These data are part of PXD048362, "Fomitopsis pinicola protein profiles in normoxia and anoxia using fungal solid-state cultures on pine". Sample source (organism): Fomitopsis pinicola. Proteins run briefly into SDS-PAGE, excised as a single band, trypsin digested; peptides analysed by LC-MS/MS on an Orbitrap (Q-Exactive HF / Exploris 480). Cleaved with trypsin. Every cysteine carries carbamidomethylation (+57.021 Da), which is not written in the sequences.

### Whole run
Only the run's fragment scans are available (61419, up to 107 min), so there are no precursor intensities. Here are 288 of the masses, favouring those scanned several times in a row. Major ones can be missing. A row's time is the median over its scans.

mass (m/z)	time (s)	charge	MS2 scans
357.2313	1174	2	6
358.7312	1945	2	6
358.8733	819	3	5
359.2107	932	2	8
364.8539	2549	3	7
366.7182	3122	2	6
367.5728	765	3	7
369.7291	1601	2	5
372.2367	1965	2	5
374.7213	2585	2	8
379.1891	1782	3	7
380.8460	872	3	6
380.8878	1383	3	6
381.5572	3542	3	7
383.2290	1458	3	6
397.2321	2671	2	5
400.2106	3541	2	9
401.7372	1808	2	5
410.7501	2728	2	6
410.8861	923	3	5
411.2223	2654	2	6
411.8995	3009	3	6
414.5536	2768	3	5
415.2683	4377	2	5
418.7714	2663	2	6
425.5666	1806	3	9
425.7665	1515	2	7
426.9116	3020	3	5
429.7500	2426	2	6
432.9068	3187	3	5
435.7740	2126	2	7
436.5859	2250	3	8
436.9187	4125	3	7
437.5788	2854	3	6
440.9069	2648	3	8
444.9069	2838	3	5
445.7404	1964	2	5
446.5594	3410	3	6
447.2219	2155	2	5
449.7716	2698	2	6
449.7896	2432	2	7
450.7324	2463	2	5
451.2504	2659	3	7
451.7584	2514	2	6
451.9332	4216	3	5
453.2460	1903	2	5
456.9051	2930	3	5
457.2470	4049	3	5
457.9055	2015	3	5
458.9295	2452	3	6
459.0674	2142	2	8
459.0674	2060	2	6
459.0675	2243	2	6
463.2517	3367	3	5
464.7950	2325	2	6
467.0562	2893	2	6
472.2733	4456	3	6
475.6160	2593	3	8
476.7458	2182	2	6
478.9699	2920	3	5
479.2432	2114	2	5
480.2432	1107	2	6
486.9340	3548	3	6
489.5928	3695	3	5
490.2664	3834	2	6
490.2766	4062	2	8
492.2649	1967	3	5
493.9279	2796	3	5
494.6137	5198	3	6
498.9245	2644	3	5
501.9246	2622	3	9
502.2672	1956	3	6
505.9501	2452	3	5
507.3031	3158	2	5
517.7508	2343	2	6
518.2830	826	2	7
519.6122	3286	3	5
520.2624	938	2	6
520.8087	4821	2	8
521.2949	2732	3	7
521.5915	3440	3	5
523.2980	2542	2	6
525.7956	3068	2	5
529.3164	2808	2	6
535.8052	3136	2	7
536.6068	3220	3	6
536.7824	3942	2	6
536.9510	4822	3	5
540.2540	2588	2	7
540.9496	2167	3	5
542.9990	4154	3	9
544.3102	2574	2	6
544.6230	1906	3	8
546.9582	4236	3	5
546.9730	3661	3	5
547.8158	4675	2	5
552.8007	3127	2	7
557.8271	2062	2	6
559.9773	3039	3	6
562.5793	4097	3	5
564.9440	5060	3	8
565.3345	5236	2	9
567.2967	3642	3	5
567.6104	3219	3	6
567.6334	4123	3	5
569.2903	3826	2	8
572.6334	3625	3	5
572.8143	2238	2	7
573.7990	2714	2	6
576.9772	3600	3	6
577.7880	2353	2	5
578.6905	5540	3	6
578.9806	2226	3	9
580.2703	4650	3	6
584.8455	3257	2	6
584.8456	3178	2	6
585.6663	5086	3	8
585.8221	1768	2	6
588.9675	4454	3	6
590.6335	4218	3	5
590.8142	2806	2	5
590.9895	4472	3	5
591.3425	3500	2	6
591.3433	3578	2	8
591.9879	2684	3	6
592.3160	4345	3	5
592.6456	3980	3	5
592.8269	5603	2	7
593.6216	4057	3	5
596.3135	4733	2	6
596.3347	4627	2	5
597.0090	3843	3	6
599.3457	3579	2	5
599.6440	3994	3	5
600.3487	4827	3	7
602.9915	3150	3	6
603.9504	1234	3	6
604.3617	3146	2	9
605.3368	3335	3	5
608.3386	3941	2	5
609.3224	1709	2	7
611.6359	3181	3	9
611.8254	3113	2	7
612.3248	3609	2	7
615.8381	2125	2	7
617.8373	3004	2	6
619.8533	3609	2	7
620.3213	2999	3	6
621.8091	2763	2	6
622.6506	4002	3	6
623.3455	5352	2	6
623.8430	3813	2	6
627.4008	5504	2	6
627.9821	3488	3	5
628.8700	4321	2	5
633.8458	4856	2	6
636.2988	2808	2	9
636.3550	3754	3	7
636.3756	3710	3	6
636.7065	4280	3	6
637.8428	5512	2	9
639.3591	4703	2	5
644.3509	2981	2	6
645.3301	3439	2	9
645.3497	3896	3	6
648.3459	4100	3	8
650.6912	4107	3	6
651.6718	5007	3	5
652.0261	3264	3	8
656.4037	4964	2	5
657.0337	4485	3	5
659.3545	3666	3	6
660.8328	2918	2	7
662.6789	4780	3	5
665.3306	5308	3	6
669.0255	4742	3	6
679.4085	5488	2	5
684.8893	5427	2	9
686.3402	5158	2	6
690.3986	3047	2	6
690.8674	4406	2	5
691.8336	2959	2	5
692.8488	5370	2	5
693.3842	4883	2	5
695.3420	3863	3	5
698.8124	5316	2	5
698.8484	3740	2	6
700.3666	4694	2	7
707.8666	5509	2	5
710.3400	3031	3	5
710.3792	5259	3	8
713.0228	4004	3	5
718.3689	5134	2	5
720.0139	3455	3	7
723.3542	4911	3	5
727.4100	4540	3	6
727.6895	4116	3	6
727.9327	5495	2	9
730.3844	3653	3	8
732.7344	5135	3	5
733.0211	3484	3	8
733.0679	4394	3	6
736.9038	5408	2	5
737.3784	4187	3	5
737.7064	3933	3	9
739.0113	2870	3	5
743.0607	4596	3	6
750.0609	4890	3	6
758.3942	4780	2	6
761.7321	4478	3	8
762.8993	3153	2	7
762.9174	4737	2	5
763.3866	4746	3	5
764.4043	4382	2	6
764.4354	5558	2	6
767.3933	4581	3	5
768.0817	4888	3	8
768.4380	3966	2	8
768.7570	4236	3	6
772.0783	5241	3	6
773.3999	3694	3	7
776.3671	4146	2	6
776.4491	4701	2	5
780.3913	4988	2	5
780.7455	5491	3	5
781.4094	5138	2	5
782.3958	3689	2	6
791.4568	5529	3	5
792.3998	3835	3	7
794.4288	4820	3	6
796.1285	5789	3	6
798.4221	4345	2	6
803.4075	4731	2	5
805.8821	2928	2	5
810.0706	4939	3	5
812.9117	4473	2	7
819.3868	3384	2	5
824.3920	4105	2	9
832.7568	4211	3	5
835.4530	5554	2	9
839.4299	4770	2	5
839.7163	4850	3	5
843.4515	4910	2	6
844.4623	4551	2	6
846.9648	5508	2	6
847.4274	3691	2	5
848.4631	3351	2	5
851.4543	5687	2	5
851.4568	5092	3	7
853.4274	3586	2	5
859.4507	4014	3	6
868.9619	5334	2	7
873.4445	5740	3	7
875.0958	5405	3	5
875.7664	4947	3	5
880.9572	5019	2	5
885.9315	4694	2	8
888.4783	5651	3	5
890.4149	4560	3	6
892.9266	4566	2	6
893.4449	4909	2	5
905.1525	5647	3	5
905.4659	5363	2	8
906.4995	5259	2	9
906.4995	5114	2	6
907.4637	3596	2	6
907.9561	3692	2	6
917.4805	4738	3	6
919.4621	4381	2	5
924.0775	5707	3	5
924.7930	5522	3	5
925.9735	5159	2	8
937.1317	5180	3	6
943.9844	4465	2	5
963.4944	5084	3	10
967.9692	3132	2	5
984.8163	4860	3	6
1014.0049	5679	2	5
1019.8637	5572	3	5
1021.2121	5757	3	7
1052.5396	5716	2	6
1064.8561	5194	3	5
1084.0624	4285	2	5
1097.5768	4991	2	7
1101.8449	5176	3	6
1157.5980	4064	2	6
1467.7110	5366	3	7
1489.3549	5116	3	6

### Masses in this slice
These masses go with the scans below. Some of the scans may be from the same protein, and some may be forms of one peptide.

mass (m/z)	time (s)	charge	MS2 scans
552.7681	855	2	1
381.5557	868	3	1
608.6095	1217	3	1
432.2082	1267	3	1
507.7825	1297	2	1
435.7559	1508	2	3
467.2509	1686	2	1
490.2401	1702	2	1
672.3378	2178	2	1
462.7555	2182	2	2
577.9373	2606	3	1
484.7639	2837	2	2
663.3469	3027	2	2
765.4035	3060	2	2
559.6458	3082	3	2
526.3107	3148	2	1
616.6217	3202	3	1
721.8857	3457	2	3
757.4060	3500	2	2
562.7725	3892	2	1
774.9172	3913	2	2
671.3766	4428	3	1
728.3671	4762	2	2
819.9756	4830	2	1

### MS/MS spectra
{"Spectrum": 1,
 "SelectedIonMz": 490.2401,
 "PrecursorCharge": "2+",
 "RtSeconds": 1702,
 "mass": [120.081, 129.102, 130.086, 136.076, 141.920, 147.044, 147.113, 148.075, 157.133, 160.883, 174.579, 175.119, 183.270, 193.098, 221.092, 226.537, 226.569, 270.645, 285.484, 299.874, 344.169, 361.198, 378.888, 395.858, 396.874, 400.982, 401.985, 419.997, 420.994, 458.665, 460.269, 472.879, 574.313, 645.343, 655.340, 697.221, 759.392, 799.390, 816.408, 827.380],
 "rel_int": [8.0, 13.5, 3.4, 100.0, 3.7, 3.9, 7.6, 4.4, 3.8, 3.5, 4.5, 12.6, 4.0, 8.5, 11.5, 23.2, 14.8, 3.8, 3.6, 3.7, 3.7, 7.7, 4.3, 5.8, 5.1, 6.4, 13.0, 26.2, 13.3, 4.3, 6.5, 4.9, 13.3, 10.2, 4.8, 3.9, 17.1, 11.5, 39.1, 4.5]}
Sequence: YGNANVWR (confidence 0.99)
Protein: Serine/threonine-protein phosphatase (FOMPIDRAFT_1161651, S8FT61, Fomitopsis schrenkii)
Peaks accounted for:
y1: 175.119
y2: 361.198
y3: 460.269
y4: 574.313
y5: 645.343
y6: 759.392
y7: 816.408
b2: 221.092
y2-NH3: 344.169
y7-NH3: 799.390
a2: 193.098
immonium Y: 136.076

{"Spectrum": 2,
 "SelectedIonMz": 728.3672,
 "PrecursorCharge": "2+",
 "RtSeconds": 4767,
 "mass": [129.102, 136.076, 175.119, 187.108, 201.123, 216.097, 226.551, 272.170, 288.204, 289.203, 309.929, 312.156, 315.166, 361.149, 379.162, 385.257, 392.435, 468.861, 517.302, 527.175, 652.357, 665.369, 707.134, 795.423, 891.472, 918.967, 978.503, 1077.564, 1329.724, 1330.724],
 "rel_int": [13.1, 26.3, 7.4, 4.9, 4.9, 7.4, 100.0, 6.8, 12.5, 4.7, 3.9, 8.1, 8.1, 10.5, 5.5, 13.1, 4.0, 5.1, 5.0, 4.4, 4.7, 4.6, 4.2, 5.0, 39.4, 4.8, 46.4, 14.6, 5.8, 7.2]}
Sequence: YSQVSPFFDLPR (confidence 0.99)
Protein: EamA domain-containing protein (FOMPIDRAFT_134312, S8ENY9, Fomitopsis schrenkii)
Peaks accounted for:
y1: 175.119
y2: 272.170
y3: 385.257
y7: 891.472
y8: 978.503
y9: 1077.564
b3: 379.162
b3-H2O: 361.149
internal VS: 187.108
internal SQ: 216.097
internal SQV: 315.166
immonium Y: 136.076

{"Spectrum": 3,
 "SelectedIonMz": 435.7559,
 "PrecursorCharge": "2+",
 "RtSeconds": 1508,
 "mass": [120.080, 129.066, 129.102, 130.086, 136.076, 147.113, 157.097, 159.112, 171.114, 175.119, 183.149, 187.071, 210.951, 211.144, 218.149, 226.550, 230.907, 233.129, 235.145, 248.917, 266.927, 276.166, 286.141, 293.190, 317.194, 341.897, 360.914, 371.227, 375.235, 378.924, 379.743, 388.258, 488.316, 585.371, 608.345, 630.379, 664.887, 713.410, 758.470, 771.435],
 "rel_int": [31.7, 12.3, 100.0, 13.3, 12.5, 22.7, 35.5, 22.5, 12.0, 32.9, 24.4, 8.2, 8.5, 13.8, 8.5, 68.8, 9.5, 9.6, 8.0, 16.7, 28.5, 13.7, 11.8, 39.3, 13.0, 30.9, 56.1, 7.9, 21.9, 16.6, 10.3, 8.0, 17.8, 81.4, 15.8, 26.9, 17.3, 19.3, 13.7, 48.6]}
Sequence: VGEPLVTR (confidence 0.99)
Protein: Serine/threonine-protein phosphatase (FOMPIDRAFT_1161651, S8FT61, Fomitopsis schrenkii)
Peaks accounted for:
y1: 175.119
y2: 276.166
y3: 375.235
y4: 488.316
y5: 585.371
y5 2+: 293.190
y7: 771.435
b2: 157.097
b3: 286.141
a2: 129.102
internal PL-CO: 183.149
internal GE: 187.071
internal PL: 211.144

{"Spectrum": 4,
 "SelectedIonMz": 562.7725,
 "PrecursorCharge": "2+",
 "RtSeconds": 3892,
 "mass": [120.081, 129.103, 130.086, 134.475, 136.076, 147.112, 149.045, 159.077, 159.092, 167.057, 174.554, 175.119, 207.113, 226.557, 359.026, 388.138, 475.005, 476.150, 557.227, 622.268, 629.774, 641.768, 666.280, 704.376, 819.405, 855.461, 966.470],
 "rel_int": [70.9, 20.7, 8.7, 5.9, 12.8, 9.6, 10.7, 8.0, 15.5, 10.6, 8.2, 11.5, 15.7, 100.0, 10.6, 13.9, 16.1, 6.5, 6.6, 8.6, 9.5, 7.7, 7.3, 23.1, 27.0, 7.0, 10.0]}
Sequence: ASFDWELTR (confidence 0.99)
Protein: Cytidyltransferase-like domain-containing protein (FOMPIDRAFT_1043061, S8FEG1, Fomitopsis schrenkii)
Peaks accounted for:
y1: 175.119
y5: 704.376
y6: 819.405
y7: 966.470
b2: 159.077
immonium F: 120.081
immonium W: 159.092

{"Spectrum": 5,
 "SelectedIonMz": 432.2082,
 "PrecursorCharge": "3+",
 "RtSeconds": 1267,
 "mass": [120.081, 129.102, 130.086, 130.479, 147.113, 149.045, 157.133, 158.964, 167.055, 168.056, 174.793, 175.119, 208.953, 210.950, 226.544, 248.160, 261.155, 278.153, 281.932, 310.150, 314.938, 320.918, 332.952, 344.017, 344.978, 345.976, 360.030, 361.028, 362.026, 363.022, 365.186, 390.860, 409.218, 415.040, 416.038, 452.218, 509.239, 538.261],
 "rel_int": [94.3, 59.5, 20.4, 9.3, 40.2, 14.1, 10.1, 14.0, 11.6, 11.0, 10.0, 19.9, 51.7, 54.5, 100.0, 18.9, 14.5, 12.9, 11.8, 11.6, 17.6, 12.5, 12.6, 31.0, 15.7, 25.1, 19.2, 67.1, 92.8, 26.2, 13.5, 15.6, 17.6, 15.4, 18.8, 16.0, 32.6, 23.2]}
Sequence: ATHVEFTGSSMK (confidence 0.99)
Protein: Vacuolar proton pump subunit B (FOMPIDRAFT_1021534, S8EQK6, Fomitopsis schrenkii)
Peaks accounted for:
y1: 147.113
y2: 278.153
y3: 365.186
y4: 452.218
y5: 509.239
b3: 310.150
b4: 409.218
b5: 538.261
y1-H2O: 129.102
y1-NH3: 130.086
immonium F: 120.081

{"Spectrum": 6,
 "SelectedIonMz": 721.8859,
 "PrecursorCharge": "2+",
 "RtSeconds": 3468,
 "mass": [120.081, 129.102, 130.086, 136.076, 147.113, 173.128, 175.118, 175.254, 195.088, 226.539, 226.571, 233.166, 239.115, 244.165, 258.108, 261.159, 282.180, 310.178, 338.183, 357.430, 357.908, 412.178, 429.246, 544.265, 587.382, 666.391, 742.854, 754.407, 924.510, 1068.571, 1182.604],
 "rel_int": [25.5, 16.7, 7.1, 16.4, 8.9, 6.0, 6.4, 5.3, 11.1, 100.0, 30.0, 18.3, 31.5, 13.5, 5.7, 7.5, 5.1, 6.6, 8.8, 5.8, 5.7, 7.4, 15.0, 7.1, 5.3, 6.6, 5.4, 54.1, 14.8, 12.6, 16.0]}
Sequence: IFNGSGLPIDQGPK (confidence 0.99)
Protein: Vacuolar proton pump subunit B (FOMPIDRAFT_1021534, S8EQK6, Fomitopsis schrenkii)
Peaks accounted for:
y1: 147.113
y2: 244.165
y4: 429.246
y5: 544.265
y7: 754.407
y9: 924.510
y11: 1068.571
y12: 1182.604
b2: 261.159
y1-H2O: 129.102
y1-NH3: 130.086
a2: 233.166
immonium F: 120.081

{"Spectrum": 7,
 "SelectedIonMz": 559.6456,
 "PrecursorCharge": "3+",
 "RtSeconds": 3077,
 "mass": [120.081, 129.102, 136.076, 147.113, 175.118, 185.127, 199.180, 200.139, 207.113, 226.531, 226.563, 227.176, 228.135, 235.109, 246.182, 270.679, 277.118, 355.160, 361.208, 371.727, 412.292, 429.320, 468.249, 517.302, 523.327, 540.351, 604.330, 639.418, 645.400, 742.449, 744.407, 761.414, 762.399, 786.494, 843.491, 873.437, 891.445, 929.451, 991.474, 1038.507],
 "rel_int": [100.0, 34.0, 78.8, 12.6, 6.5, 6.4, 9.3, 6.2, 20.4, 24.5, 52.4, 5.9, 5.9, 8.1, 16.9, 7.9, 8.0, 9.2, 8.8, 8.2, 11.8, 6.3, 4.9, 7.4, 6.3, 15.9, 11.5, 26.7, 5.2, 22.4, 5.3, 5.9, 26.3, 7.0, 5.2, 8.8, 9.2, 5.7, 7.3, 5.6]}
Sequence: KAIVQVFEGTSGVDVK (confidence 0.99)
Protein: Vacuolar proton pump subunit B (FOMPIDRAFT_1021534, S8EQK6, Fomitopsis schrenkii)
Peaks accounted for:
y1: 147.113
y2: 246.182
y3: 361.208
y5: 517.302
y6: 604.330
y8: 762.399
y9: 891.445
y10: 1038.507
b2: 200.139
b4: 412.292
b5: 540.351
b5 2+: 270.679
b6: 639.418
b7: 786.494
y1-H2O: 129.102
y9-H2O: 873.437
b5-NH3: 523.327
internal AI: 185.127
internal VQ: 228.135
internal FE: 277.118
immonium F: 120.081

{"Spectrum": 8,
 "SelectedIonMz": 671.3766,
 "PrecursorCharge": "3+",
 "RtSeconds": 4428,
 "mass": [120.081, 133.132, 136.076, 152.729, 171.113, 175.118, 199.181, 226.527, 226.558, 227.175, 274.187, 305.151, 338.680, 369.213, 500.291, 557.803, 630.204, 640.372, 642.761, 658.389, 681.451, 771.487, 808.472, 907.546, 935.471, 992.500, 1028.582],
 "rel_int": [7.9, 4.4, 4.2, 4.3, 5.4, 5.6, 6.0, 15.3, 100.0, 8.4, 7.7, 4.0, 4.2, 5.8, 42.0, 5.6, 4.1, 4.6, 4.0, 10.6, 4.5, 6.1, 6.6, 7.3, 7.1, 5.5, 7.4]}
Sequence: VANKINPAVLGGVVVDFGDK (confidence 0.90)
Protein: ATP synthase subunit 5, mitochondrial (FOMPIDRAFT_71519, S8E511, Fomitopsis schrenkii)
Peaks accounted for:
y9: 935.471
y10: 992.500
b2: 171.113
b6: 640.372
b7 2+: 369.213
b8: 808.472
b9: 907.546
b14-NH3 2+: 658.389
immonium F: 120.081

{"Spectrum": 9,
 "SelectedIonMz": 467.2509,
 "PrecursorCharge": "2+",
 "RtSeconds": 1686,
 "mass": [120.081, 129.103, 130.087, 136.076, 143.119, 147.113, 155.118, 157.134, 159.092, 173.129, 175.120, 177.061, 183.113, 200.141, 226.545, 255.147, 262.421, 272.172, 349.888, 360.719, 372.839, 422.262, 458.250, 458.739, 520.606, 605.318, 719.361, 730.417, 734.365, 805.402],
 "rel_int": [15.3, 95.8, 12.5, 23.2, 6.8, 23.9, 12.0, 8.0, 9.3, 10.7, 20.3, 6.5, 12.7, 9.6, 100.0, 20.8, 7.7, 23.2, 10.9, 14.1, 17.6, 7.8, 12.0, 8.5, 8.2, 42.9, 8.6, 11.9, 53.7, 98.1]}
Sequence: KAEFWPR (confidence 0.99)
Protein: CS domain-containing protein (FOMPIDRAFT_1024083, S8E352, Fomitopsis schrenkii)
Peaks accounted for:
y1: 175.120
y2: 272.172
y3: 458.250
y4: 605.318
y5: 734.365
y6: 805.402
b2: 200.141
y2-NH3: 255.147
b2-NH3: 183.113
precursor-NH3 2+: 458.739
immonium F: 120.081
immonium W: 159.092

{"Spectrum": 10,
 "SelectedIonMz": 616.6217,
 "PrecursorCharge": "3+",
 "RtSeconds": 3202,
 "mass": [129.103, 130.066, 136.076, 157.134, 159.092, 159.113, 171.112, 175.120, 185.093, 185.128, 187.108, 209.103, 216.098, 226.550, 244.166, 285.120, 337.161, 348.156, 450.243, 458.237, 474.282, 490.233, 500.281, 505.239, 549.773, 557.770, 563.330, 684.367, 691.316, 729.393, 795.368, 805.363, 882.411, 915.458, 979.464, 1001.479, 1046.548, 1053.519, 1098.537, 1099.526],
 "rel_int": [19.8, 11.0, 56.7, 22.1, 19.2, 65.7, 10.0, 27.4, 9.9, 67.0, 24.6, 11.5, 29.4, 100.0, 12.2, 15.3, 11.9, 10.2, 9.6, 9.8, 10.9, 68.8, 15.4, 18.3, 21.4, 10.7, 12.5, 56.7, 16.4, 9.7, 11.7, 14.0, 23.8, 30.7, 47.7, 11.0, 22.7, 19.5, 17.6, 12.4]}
Sequence: AHQLIMEGYNWSQDR (confidence 0.99)
Protein: Serine/threonine-protein phosphatase (FOMPIDRAFT_1161651, S8FT61, Fomitopsis schrenkii)
Peaks accounted for:
y1: 175.120
y4: 505.239
y5: 691.316
y6: 805.363
b2: 209.103
b3: 337.161
b4: 450.243
b5: 563.330
immonium Y: 136.076
immonium W: 159.092

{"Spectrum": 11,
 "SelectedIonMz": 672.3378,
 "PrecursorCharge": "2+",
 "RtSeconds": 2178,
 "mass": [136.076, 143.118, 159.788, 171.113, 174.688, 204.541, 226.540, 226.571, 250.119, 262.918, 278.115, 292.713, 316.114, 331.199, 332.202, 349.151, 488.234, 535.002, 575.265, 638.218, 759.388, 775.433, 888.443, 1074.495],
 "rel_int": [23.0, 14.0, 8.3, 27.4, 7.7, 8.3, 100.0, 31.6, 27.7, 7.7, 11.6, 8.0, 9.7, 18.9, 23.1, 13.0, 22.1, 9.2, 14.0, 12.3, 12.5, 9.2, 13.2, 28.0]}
Sequence: AVVGEEALSPEDK (confidence 0.99)
Protein: Vacuolar proton pump subunit B (FOMPIDRAFT_1021534, S8EQK6, Fomitopsis schrenkii)
Peaks accounted for:
y4: 488.234
y5: 575.265
y7: 759.388
y8: 888.443
y10: 1074.495
b2: 171.113
a2: 143.118
internal GEE: 316.114

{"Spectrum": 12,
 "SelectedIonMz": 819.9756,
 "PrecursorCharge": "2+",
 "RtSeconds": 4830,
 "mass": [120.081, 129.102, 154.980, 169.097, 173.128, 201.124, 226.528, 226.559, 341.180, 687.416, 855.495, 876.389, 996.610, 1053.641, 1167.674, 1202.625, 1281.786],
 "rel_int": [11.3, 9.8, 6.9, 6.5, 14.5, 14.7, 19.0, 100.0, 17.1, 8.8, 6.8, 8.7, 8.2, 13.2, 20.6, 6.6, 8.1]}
Sequence: TVSAINGPLVVLDNVK (confidence 0.90)
Protein: Vacuolar proton pump subunit B (FOMPIDRAFT_1021534, S8EQK6, Fomitopsis schrenkii)
Peaks accounted for:
y9: 996.610
y10: 1053.641
y11: 1167.674
b2: 201.124
y1-H2O: 129.102
b4-H2O: 341.180
a2: 173.128

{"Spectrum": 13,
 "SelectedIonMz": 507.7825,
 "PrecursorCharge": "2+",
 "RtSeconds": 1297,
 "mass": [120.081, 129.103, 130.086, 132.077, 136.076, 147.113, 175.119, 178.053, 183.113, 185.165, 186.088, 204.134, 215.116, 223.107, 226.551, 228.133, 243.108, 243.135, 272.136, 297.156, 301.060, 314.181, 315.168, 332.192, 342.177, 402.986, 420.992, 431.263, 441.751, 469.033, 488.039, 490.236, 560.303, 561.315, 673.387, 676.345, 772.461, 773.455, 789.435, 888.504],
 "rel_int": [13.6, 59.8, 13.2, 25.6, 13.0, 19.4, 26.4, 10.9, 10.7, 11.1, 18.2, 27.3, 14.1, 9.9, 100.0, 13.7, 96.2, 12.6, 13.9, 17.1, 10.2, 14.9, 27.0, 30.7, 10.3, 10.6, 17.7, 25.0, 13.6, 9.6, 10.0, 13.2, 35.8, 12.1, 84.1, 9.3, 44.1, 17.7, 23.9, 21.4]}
Sequence: GGQVLEVQGK (confidence 0.99)
Protein: Vacuolar proton pump subunit B (FOMPIDRAFT_1021534, S8EQK6, Fomitopsis schrenkii)
Peaks accounted for:
y1: 147.113
y2: 204.134
y3: 332.192
y4: 431.263
y5: 560.303
y6: 673.387
y7: 772.461
b3: 243.108
b4: 342.177
y1-H2O: 129.103
y1-NH3: 130.086
y3-H2O: 314.181
y3-NH3: 315.168
y8-H2O 2+: 441.751
a3: 215.116
internal GQ: 186.088
internal QV: 228.133
internal LE: 243.135

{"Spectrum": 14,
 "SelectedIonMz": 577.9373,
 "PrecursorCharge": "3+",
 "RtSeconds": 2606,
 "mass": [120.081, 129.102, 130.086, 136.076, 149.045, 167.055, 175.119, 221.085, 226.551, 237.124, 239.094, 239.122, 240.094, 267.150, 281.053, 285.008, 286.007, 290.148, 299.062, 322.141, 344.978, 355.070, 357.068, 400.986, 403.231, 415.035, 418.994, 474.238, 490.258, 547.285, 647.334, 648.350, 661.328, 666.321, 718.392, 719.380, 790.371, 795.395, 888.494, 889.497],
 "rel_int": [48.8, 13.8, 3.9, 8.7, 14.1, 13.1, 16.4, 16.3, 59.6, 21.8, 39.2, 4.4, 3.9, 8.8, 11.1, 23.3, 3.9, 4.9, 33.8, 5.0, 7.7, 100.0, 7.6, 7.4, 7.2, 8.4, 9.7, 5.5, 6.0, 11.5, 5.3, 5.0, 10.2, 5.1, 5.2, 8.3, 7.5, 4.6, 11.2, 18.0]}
Sequence: FFKQDFEENGSLDR (confidence 0.99)
Protein: Vacuolar proton pump subunit B (FOMPIDRAFT_1021534, S8EQK6, Fomitopsis schrenkii)
Peaks accounted for:
y1: 175.119
y2: 290.148
y3: 403.231
y4: 490.258
y5: 547.285
y6: 661.328
y7: 790.371
b5: 666.321
y4-NH3 2+: 237.124
a2: 267.150
immonium F: 120.081

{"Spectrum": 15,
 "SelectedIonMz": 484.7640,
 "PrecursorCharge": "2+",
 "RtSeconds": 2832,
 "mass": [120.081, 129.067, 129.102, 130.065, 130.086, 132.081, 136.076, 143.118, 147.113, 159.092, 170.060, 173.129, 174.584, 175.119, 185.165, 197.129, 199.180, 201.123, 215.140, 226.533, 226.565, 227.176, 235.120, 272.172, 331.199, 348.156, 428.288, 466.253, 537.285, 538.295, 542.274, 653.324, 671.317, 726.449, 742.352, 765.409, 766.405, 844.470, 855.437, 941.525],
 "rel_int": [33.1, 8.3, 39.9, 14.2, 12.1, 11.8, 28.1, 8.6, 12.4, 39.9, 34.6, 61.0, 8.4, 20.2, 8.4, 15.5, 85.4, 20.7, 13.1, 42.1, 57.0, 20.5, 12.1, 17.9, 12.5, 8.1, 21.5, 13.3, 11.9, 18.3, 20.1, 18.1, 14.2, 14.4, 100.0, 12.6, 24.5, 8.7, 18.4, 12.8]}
Sequence: IIAEFYGR (confidence 0.99)
Protein: Vacuolar proton pump subunit B (FOMPIDRAFT_1021534, S8EQK6, Fomitopsis schrenkii)
Peaks accounted for:
y1: 175.119
y4: 542.274
y5: 671.317
y6: 742.352
y7: 855.437
b2: 227.176
a2: 199.180
internal AEF: 348.156
immonium F: 120.081
immonium Y: 136.076

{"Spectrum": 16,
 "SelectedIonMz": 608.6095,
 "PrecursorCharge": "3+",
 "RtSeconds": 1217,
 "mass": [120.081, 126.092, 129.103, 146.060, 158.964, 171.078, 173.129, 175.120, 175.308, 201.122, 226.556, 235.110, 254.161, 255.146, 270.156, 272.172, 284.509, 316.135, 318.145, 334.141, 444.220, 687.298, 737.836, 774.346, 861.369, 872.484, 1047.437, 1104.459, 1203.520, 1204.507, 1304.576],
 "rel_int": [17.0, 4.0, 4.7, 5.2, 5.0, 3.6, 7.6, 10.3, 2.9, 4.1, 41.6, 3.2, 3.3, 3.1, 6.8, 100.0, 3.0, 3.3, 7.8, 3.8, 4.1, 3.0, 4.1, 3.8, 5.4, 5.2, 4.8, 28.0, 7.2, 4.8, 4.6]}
Sequence: no peptide assigned

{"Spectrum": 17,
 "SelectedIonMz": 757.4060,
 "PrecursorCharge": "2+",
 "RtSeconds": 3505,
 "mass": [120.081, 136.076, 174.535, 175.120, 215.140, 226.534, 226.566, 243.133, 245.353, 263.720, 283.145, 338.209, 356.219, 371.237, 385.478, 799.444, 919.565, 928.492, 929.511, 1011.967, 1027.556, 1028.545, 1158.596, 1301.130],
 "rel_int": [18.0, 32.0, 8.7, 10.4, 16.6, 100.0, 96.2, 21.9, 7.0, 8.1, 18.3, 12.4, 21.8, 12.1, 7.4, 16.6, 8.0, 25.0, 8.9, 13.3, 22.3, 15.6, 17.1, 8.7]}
Sequence: EILMVESNVQPVR (confidence 0.99)
Protein: Serine/threonine-protein phosphatase (FOMPIDRAFT_1161651, S8FT61, Fomitopsis schrenkii)
Peaks accounted for:
y1: 175.120
y3: 371.237
y7: 799.444
y8: 928.492
y9: 1027.556
y10: 1158.596
b2: 243.133
b3: 356.219
b3-H2O: 338.209
a2: 215.140

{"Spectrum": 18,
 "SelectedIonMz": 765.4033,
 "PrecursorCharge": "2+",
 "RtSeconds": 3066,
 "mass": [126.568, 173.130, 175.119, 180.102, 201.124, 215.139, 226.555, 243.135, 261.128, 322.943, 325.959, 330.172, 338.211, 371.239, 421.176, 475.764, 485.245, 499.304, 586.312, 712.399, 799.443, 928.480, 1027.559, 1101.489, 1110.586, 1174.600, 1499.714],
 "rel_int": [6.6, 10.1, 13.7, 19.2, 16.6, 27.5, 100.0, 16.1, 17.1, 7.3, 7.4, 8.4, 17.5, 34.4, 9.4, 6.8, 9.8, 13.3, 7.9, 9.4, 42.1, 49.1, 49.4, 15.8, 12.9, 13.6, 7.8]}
Compared with scan 17, this peptide measures about 15.99 Da heavier. Shared peaks include scan 17's b2, y1, y3, y7, y8 and y9. Shifted by that mass: scan 17's y10 to 1174.600.
Sequence: EILM[Oxidation]VESNVQPVR (confidence 0.99)
Protein: Serine/threonine-protein phosphatase (FOMPIDRAFT_1161651, S8FT61, Fomitopsis schrenkii)
Peaks accounted for:
y1: 175.119
y3: 371.239
y4: 499.304
y6: 712.399
y7: 799.443
y8: 928.480
y9: 1027.559
y10: 1174.600
b2: 243.135
y10-CH4SO: 1110.586
b3-H2O: 338.211
b4-H2O: 485.245
a2: 215.139
internal LM[Oxidation]: 261.128

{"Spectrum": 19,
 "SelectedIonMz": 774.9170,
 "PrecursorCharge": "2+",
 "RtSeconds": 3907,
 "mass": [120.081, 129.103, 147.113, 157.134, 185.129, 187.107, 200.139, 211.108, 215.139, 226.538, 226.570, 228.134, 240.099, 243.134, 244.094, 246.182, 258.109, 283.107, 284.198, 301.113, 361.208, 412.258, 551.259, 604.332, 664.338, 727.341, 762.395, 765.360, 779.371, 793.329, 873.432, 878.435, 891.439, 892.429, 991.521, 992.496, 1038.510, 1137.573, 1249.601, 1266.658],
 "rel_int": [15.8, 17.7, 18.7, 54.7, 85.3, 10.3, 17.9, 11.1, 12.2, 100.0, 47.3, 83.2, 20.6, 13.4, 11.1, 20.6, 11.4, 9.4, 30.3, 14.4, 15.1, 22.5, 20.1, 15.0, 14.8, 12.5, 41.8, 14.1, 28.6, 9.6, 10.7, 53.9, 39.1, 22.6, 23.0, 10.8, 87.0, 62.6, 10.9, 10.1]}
Against scan 7, this peptide measures about 128.10 Da lighter. Shared peaks include scan 7's y1, y2, y3, y6, y8, y9 and y10. Shifted by that mass: that scan's b4 to 284.198 (b3 here), b5 to 412.258 (b4 here).
Sequence: AIVQVFEGTSGVDVK (confidence 0.99)
Protein: Vacuolar proton pump subunit B (FOMPIDRAFT_1021534, S8EQK6, Fomitopsis schrenkii)
Peaks accounted for:
y1: 147.113
y2: 246.182
y3: 361.208
y6: 604.332
y8: 762.395
y9: 891.439
y10: 1038.510
y11: 1137.573
b2: 185.129
b3: 284.198
b4: 412.258
y1-H2O: 129.103
y9-H2O: 873.432
a2: 157.134
internal VQ-CO: 200.139
internal VQ: 228.134
immonium F: 120.081

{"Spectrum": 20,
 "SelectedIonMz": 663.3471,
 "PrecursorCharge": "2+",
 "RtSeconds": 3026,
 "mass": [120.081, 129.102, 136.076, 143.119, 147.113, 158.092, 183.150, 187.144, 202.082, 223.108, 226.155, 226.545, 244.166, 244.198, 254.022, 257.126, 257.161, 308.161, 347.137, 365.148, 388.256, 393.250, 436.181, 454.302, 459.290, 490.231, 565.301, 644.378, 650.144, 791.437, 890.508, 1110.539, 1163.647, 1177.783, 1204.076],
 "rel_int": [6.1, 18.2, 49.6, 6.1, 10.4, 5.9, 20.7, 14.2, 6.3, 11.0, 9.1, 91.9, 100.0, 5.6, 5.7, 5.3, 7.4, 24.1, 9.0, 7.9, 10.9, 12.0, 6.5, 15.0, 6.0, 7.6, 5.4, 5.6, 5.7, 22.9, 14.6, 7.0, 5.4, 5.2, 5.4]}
Sequence: YSNAVFNAALQK (confidence 0.99)
Protein: ATP synthase subunit 5, mitochondrial (FOMPIDRAFT_71519, S8E511, Fomitopsis schrenkii)
Peaks accounted for:
y1: 147.113
y3: 388.256
y4: 459.290
y6: 644.378
y7: 791.437
y8: 890.508
b3: 365.148
b4: 436.181
y1-H2O: 129.102
y2-H2O: 257.161
b3-H2O: 347.137
a2: 223.108
internal NAA: 257.126
immonium F: 120.081
immonium Y: 136.076

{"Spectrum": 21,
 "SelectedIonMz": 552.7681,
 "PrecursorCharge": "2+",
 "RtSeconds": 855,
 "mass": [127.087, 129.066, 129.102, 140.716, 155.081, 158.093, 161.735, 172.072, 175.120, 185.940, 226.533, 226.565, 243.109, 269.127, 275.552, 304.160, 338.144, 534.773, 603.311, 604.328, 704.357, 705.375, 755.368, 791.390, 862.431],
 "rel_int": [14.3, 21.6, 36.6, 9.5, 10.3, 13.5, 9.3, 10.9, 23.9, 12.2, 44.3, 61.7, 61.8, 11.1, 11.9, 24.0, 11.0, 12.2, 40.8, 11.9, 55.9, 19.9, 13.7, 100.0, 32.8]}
Sequence: AGNASTGLEER (confidence 0.99)
Protein: CS domain-containing protein (FOMPIDRAFT_1024083, S8E352, Fomitopsis schrenkii)
Peaks accounted for:
y1: 175.120
y2: 304.160
y5: 603.311
y6: 704.357
y7: 791.390
y8: 862.431
b2: 129.066
b3: 243.109
y1-NH3: 158.093
internal GN: 172.072

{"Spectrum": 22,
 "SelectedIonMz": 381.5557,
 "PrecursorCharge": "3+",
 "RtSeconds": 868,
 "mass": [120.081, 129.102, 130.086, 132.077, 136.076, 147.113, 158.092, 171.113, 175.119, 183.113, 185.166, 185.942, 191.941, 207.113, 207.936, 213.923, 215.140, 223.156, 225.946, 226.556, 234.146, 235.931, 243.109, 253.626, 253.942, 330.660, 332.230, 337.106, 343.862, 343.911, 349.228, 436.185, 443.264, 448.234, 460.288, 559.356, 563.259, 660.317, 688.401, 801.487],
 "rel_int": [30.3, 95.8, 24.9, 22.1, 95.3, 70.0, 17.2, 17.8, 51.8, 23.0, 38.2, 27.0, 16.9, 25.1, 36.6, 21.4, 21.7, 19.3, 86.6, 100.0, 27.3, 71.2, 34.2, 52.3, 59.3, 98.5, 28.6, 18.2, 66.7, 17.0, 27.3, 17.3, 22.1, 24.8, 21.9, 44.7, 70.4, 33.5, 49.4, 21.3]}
Against scan 13, the neutral mass is about 128.09 Da heavier. Recurring here: that scan's b3 and y1. Moved by the same mass: that scan's y2 to 332.230 (y3 here), y3 to 460.288 (y4 here), y4 to 559.356 (y5 here), y5 to 688.401 (y6 here), y6 to 801.487 (y7 here).
Sequence: GGQVLEVQGKK (confidence 0.99)
Protein: Vacuolar proton pump subunit B (FOMPIDRAFT_1021534, S8EQK6, Fomitopsis schrenkii)
Peaks accounted for:
y1: 147.113
y3: 332.230
y4: 460.288
y5: 559.356
y6: 688.401
y7: 801.487
b3: 243.109
y1-H2O: 129.102
y1-NH3: 130.086
y4-NH3: 443.264

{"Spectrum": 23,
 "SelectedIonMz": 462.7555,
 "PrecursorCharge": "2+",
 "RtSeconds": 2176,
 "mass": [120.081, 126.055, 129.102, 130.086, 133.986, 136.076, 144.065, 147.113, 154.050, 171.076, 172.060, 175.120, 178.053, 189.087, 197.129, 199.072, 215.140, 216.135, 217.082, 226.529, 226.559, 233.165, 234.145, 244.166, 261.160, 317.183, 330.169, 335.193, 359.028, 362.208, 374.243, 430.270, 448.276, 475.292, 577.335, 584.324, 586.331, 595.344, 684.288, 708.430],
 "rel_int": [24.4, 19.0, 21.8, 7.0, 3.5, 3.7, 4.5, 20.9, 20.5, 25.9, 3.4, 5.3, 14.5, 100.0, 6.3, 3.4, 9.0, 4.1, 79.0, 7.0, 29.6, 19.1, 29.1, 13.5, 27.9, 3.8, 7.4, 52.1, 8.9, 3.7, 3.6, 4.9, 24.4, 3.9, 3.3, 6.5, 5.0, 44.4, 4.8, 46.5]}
Sequence: SEIFITSK (confidence 0.99)
Protein: Aldo/keto reductase (DAEQUDRAFT_765032, A0A165QVR4, Daedalea quercina)
Peaks accounted for:
y1: 147.113
y2: 234.145
y3: 335.193
y4: 448.276
y5: 595.344
y6: 708.430
b2: 217.082
b3: 330.169
y1-H2O: 129.102
y1-NH3: 130.086
y2-H2O: 216.135
y3-H2O: 317.183
y4-H2O: 430.270
y5-H2O: 577.335
b2-H2O: 199.072
a2: 189.087
internal IT-H2O: 197.129
internal IT: 215.140
internal IF-CO: 233.165
internal IF: 261.160
internal FIT: 362.208
internal IFI: 374.243
internal IFIT: 475.292
immonium F: 120.081

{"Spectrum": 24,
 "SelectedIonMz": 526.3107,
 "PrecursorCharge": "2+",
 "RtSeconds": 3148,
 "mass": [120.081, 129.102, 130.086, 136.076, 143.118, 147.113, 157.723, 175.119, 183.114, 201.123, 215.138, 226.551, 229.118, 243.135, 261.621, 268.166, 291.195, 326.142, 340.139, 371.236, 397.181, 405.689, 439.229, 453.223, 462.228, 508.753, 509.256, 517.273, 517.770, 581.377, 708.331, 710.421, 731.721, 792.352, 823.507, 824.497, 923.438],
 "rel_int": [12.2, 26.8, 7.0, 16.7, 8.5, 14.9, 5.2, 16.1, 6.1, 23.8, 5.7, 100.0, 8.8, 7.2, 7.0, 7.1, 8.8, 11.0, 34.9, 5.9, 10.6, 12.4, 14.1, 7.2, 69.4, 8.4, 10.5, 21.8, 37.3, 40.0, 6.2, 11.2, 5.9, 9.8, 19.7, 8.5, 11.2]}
Sequence: EVLEPLPVR (confidence 0.99)
Protein: Cytidyltransferase-like domain-containing protein (FOMPIDRAFT_1043061, S8FEG1, Fomitopsis schrenkii)
Peaks accounted for:
y1: 175.119
y3: 371.236
y5: 581.377
y5 2+: 291.195
y6: 710.421
y7: 823.507
b2: 229.118
a2: 201.123

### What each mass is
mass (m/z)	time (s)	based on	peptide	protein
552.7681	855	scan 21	AGNASTGLEER	CS domain-containing protein (S8E352)
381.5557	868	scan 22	GGQVLEVQGKK	Vacuolar proton pump subunit B (S8EQK6)
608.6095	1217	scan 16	unassigned	-
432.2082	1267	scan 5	ATHVEFTGSSMK	Vacuolar proton pump subunit B (S8EQK6)
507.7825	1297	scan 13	GGQVLEVQGK	Vacuolar proton pump subunit B (S8EQK6)
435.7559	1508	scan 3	VGEPLVTR	Serine/threonine-protein phosphatase (S8FT61)
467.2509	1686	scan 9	KAEFWPR	CS domain-containing protein (S8E352)
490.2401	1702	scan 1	YGNANVWR	Serine/threonine-protein phosphatase (S8FT61)
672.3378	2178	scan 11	AVVGEEALSPEDK	Vacuolar proton pump subunit B (S8EQK6)
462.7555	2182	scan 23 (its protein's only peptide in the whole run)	SEIFITSK	Aldo/keto reductase (A0A165QVR4) (rests on one peptide)
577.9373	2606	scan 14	FFKQDFEENGSLDR	Vacuolar proton pump subunit B (S8EQK6)
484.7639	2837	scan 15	IIAEFYGR	Vacuolar proton pump subunit B (S8EQK6)
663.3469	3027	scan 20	YSNAVFNAALQK	ATP synthase subunit 5, mitochondrial (S8E511)
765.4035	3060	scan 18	EILM[Oxidation]VESNVQPVR	Serine/threonine-protein phosphatase (S8FT61)
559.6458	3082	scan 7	KAIVQVFEGTSGVDVK	Vacuolar proton pump subunit B (S8EQK6)
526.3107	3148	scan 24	EVLEPLPVR	Cytidyltransferase-like domain-containing protein (S8FEG1)
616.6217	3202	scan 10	AHQLIMEGYNWSQDR	Serine/threonine-protein phosphatase (S8FT61)
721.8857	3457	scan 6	IFNGSGLPIDQGPK	Vacuolar proton pump subunit B (S8EQK6)
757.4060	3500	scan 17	EILMVESNVQPVR	Serine/threonine-protein phosphatase (S8FT61)
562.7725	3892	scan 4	ASFDWELTR	Cytidyltransferase-like domain-containing protein (S8FEG1)
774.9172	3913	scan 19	AIVQVFEGTSGVDVK	Vacuolar proton pump subunit B (S8EQK6)
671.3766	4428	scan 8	VANKINPAVLGGVVVDFGDK	ATP synthase subunit 5, mitochondrial (S8E511)
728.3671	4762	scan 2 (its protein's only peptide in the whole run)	YSQVSPFFDLPR	EamA domain-containing protein (S8ENY9) (rests on one peptide)
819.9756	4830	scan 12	TVSAINGPLVVLDNVK	Vacuolar proton pump subunit B (S8EQK6)

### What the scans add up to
- Scans 1, 3, 10, 17 and 18: 4 peptides of Serine/threonine-protein phosphatase (FOMPIDRAFT_1161651, S8FT61, Fomitopsis schrenkii). These scans cover residues 32-44, 132-139, 235-249 and 290-297 of its 304 residues.
- Scans 4 and 24: 2 peptides of Cytidyltransferase-like domain-containing protein (FOMPIDRAFT_1043061, S8FEG1, Fomitopsis schrenkii). These scans cover residues 118-126 and 231-239 of its 353 residues.
- Scans 5, 6, 7, 11, 12, 13, 14, 15, 19 and 22: 10 peptides of Vacuolar proton pump subunit B (FOMPIDRAFT_1021534, S8EQK6, Fomitopsis schrenkii). These scans cover residues 34-49, 68-105, 116-129, 229-242, 423-435 and 485-492 of its 517 residues.
- Scans 8 and 20: 2 peptides of ATP synthase subunit 5, mitochondrial (FOMPIDRAFT_71519, S8E511, Fomitopsis schrenkii). These scans cover residues 27-38 and 170-189 of its 210 residues.
- Scans 9 and 21: 2 peptides of CS domain-containing protein (FOMPIDRAFT_1024083, S8E352, Fomitopsis schrenkii). These scans cover residues 52-62 and 98-104 of its 234 residues.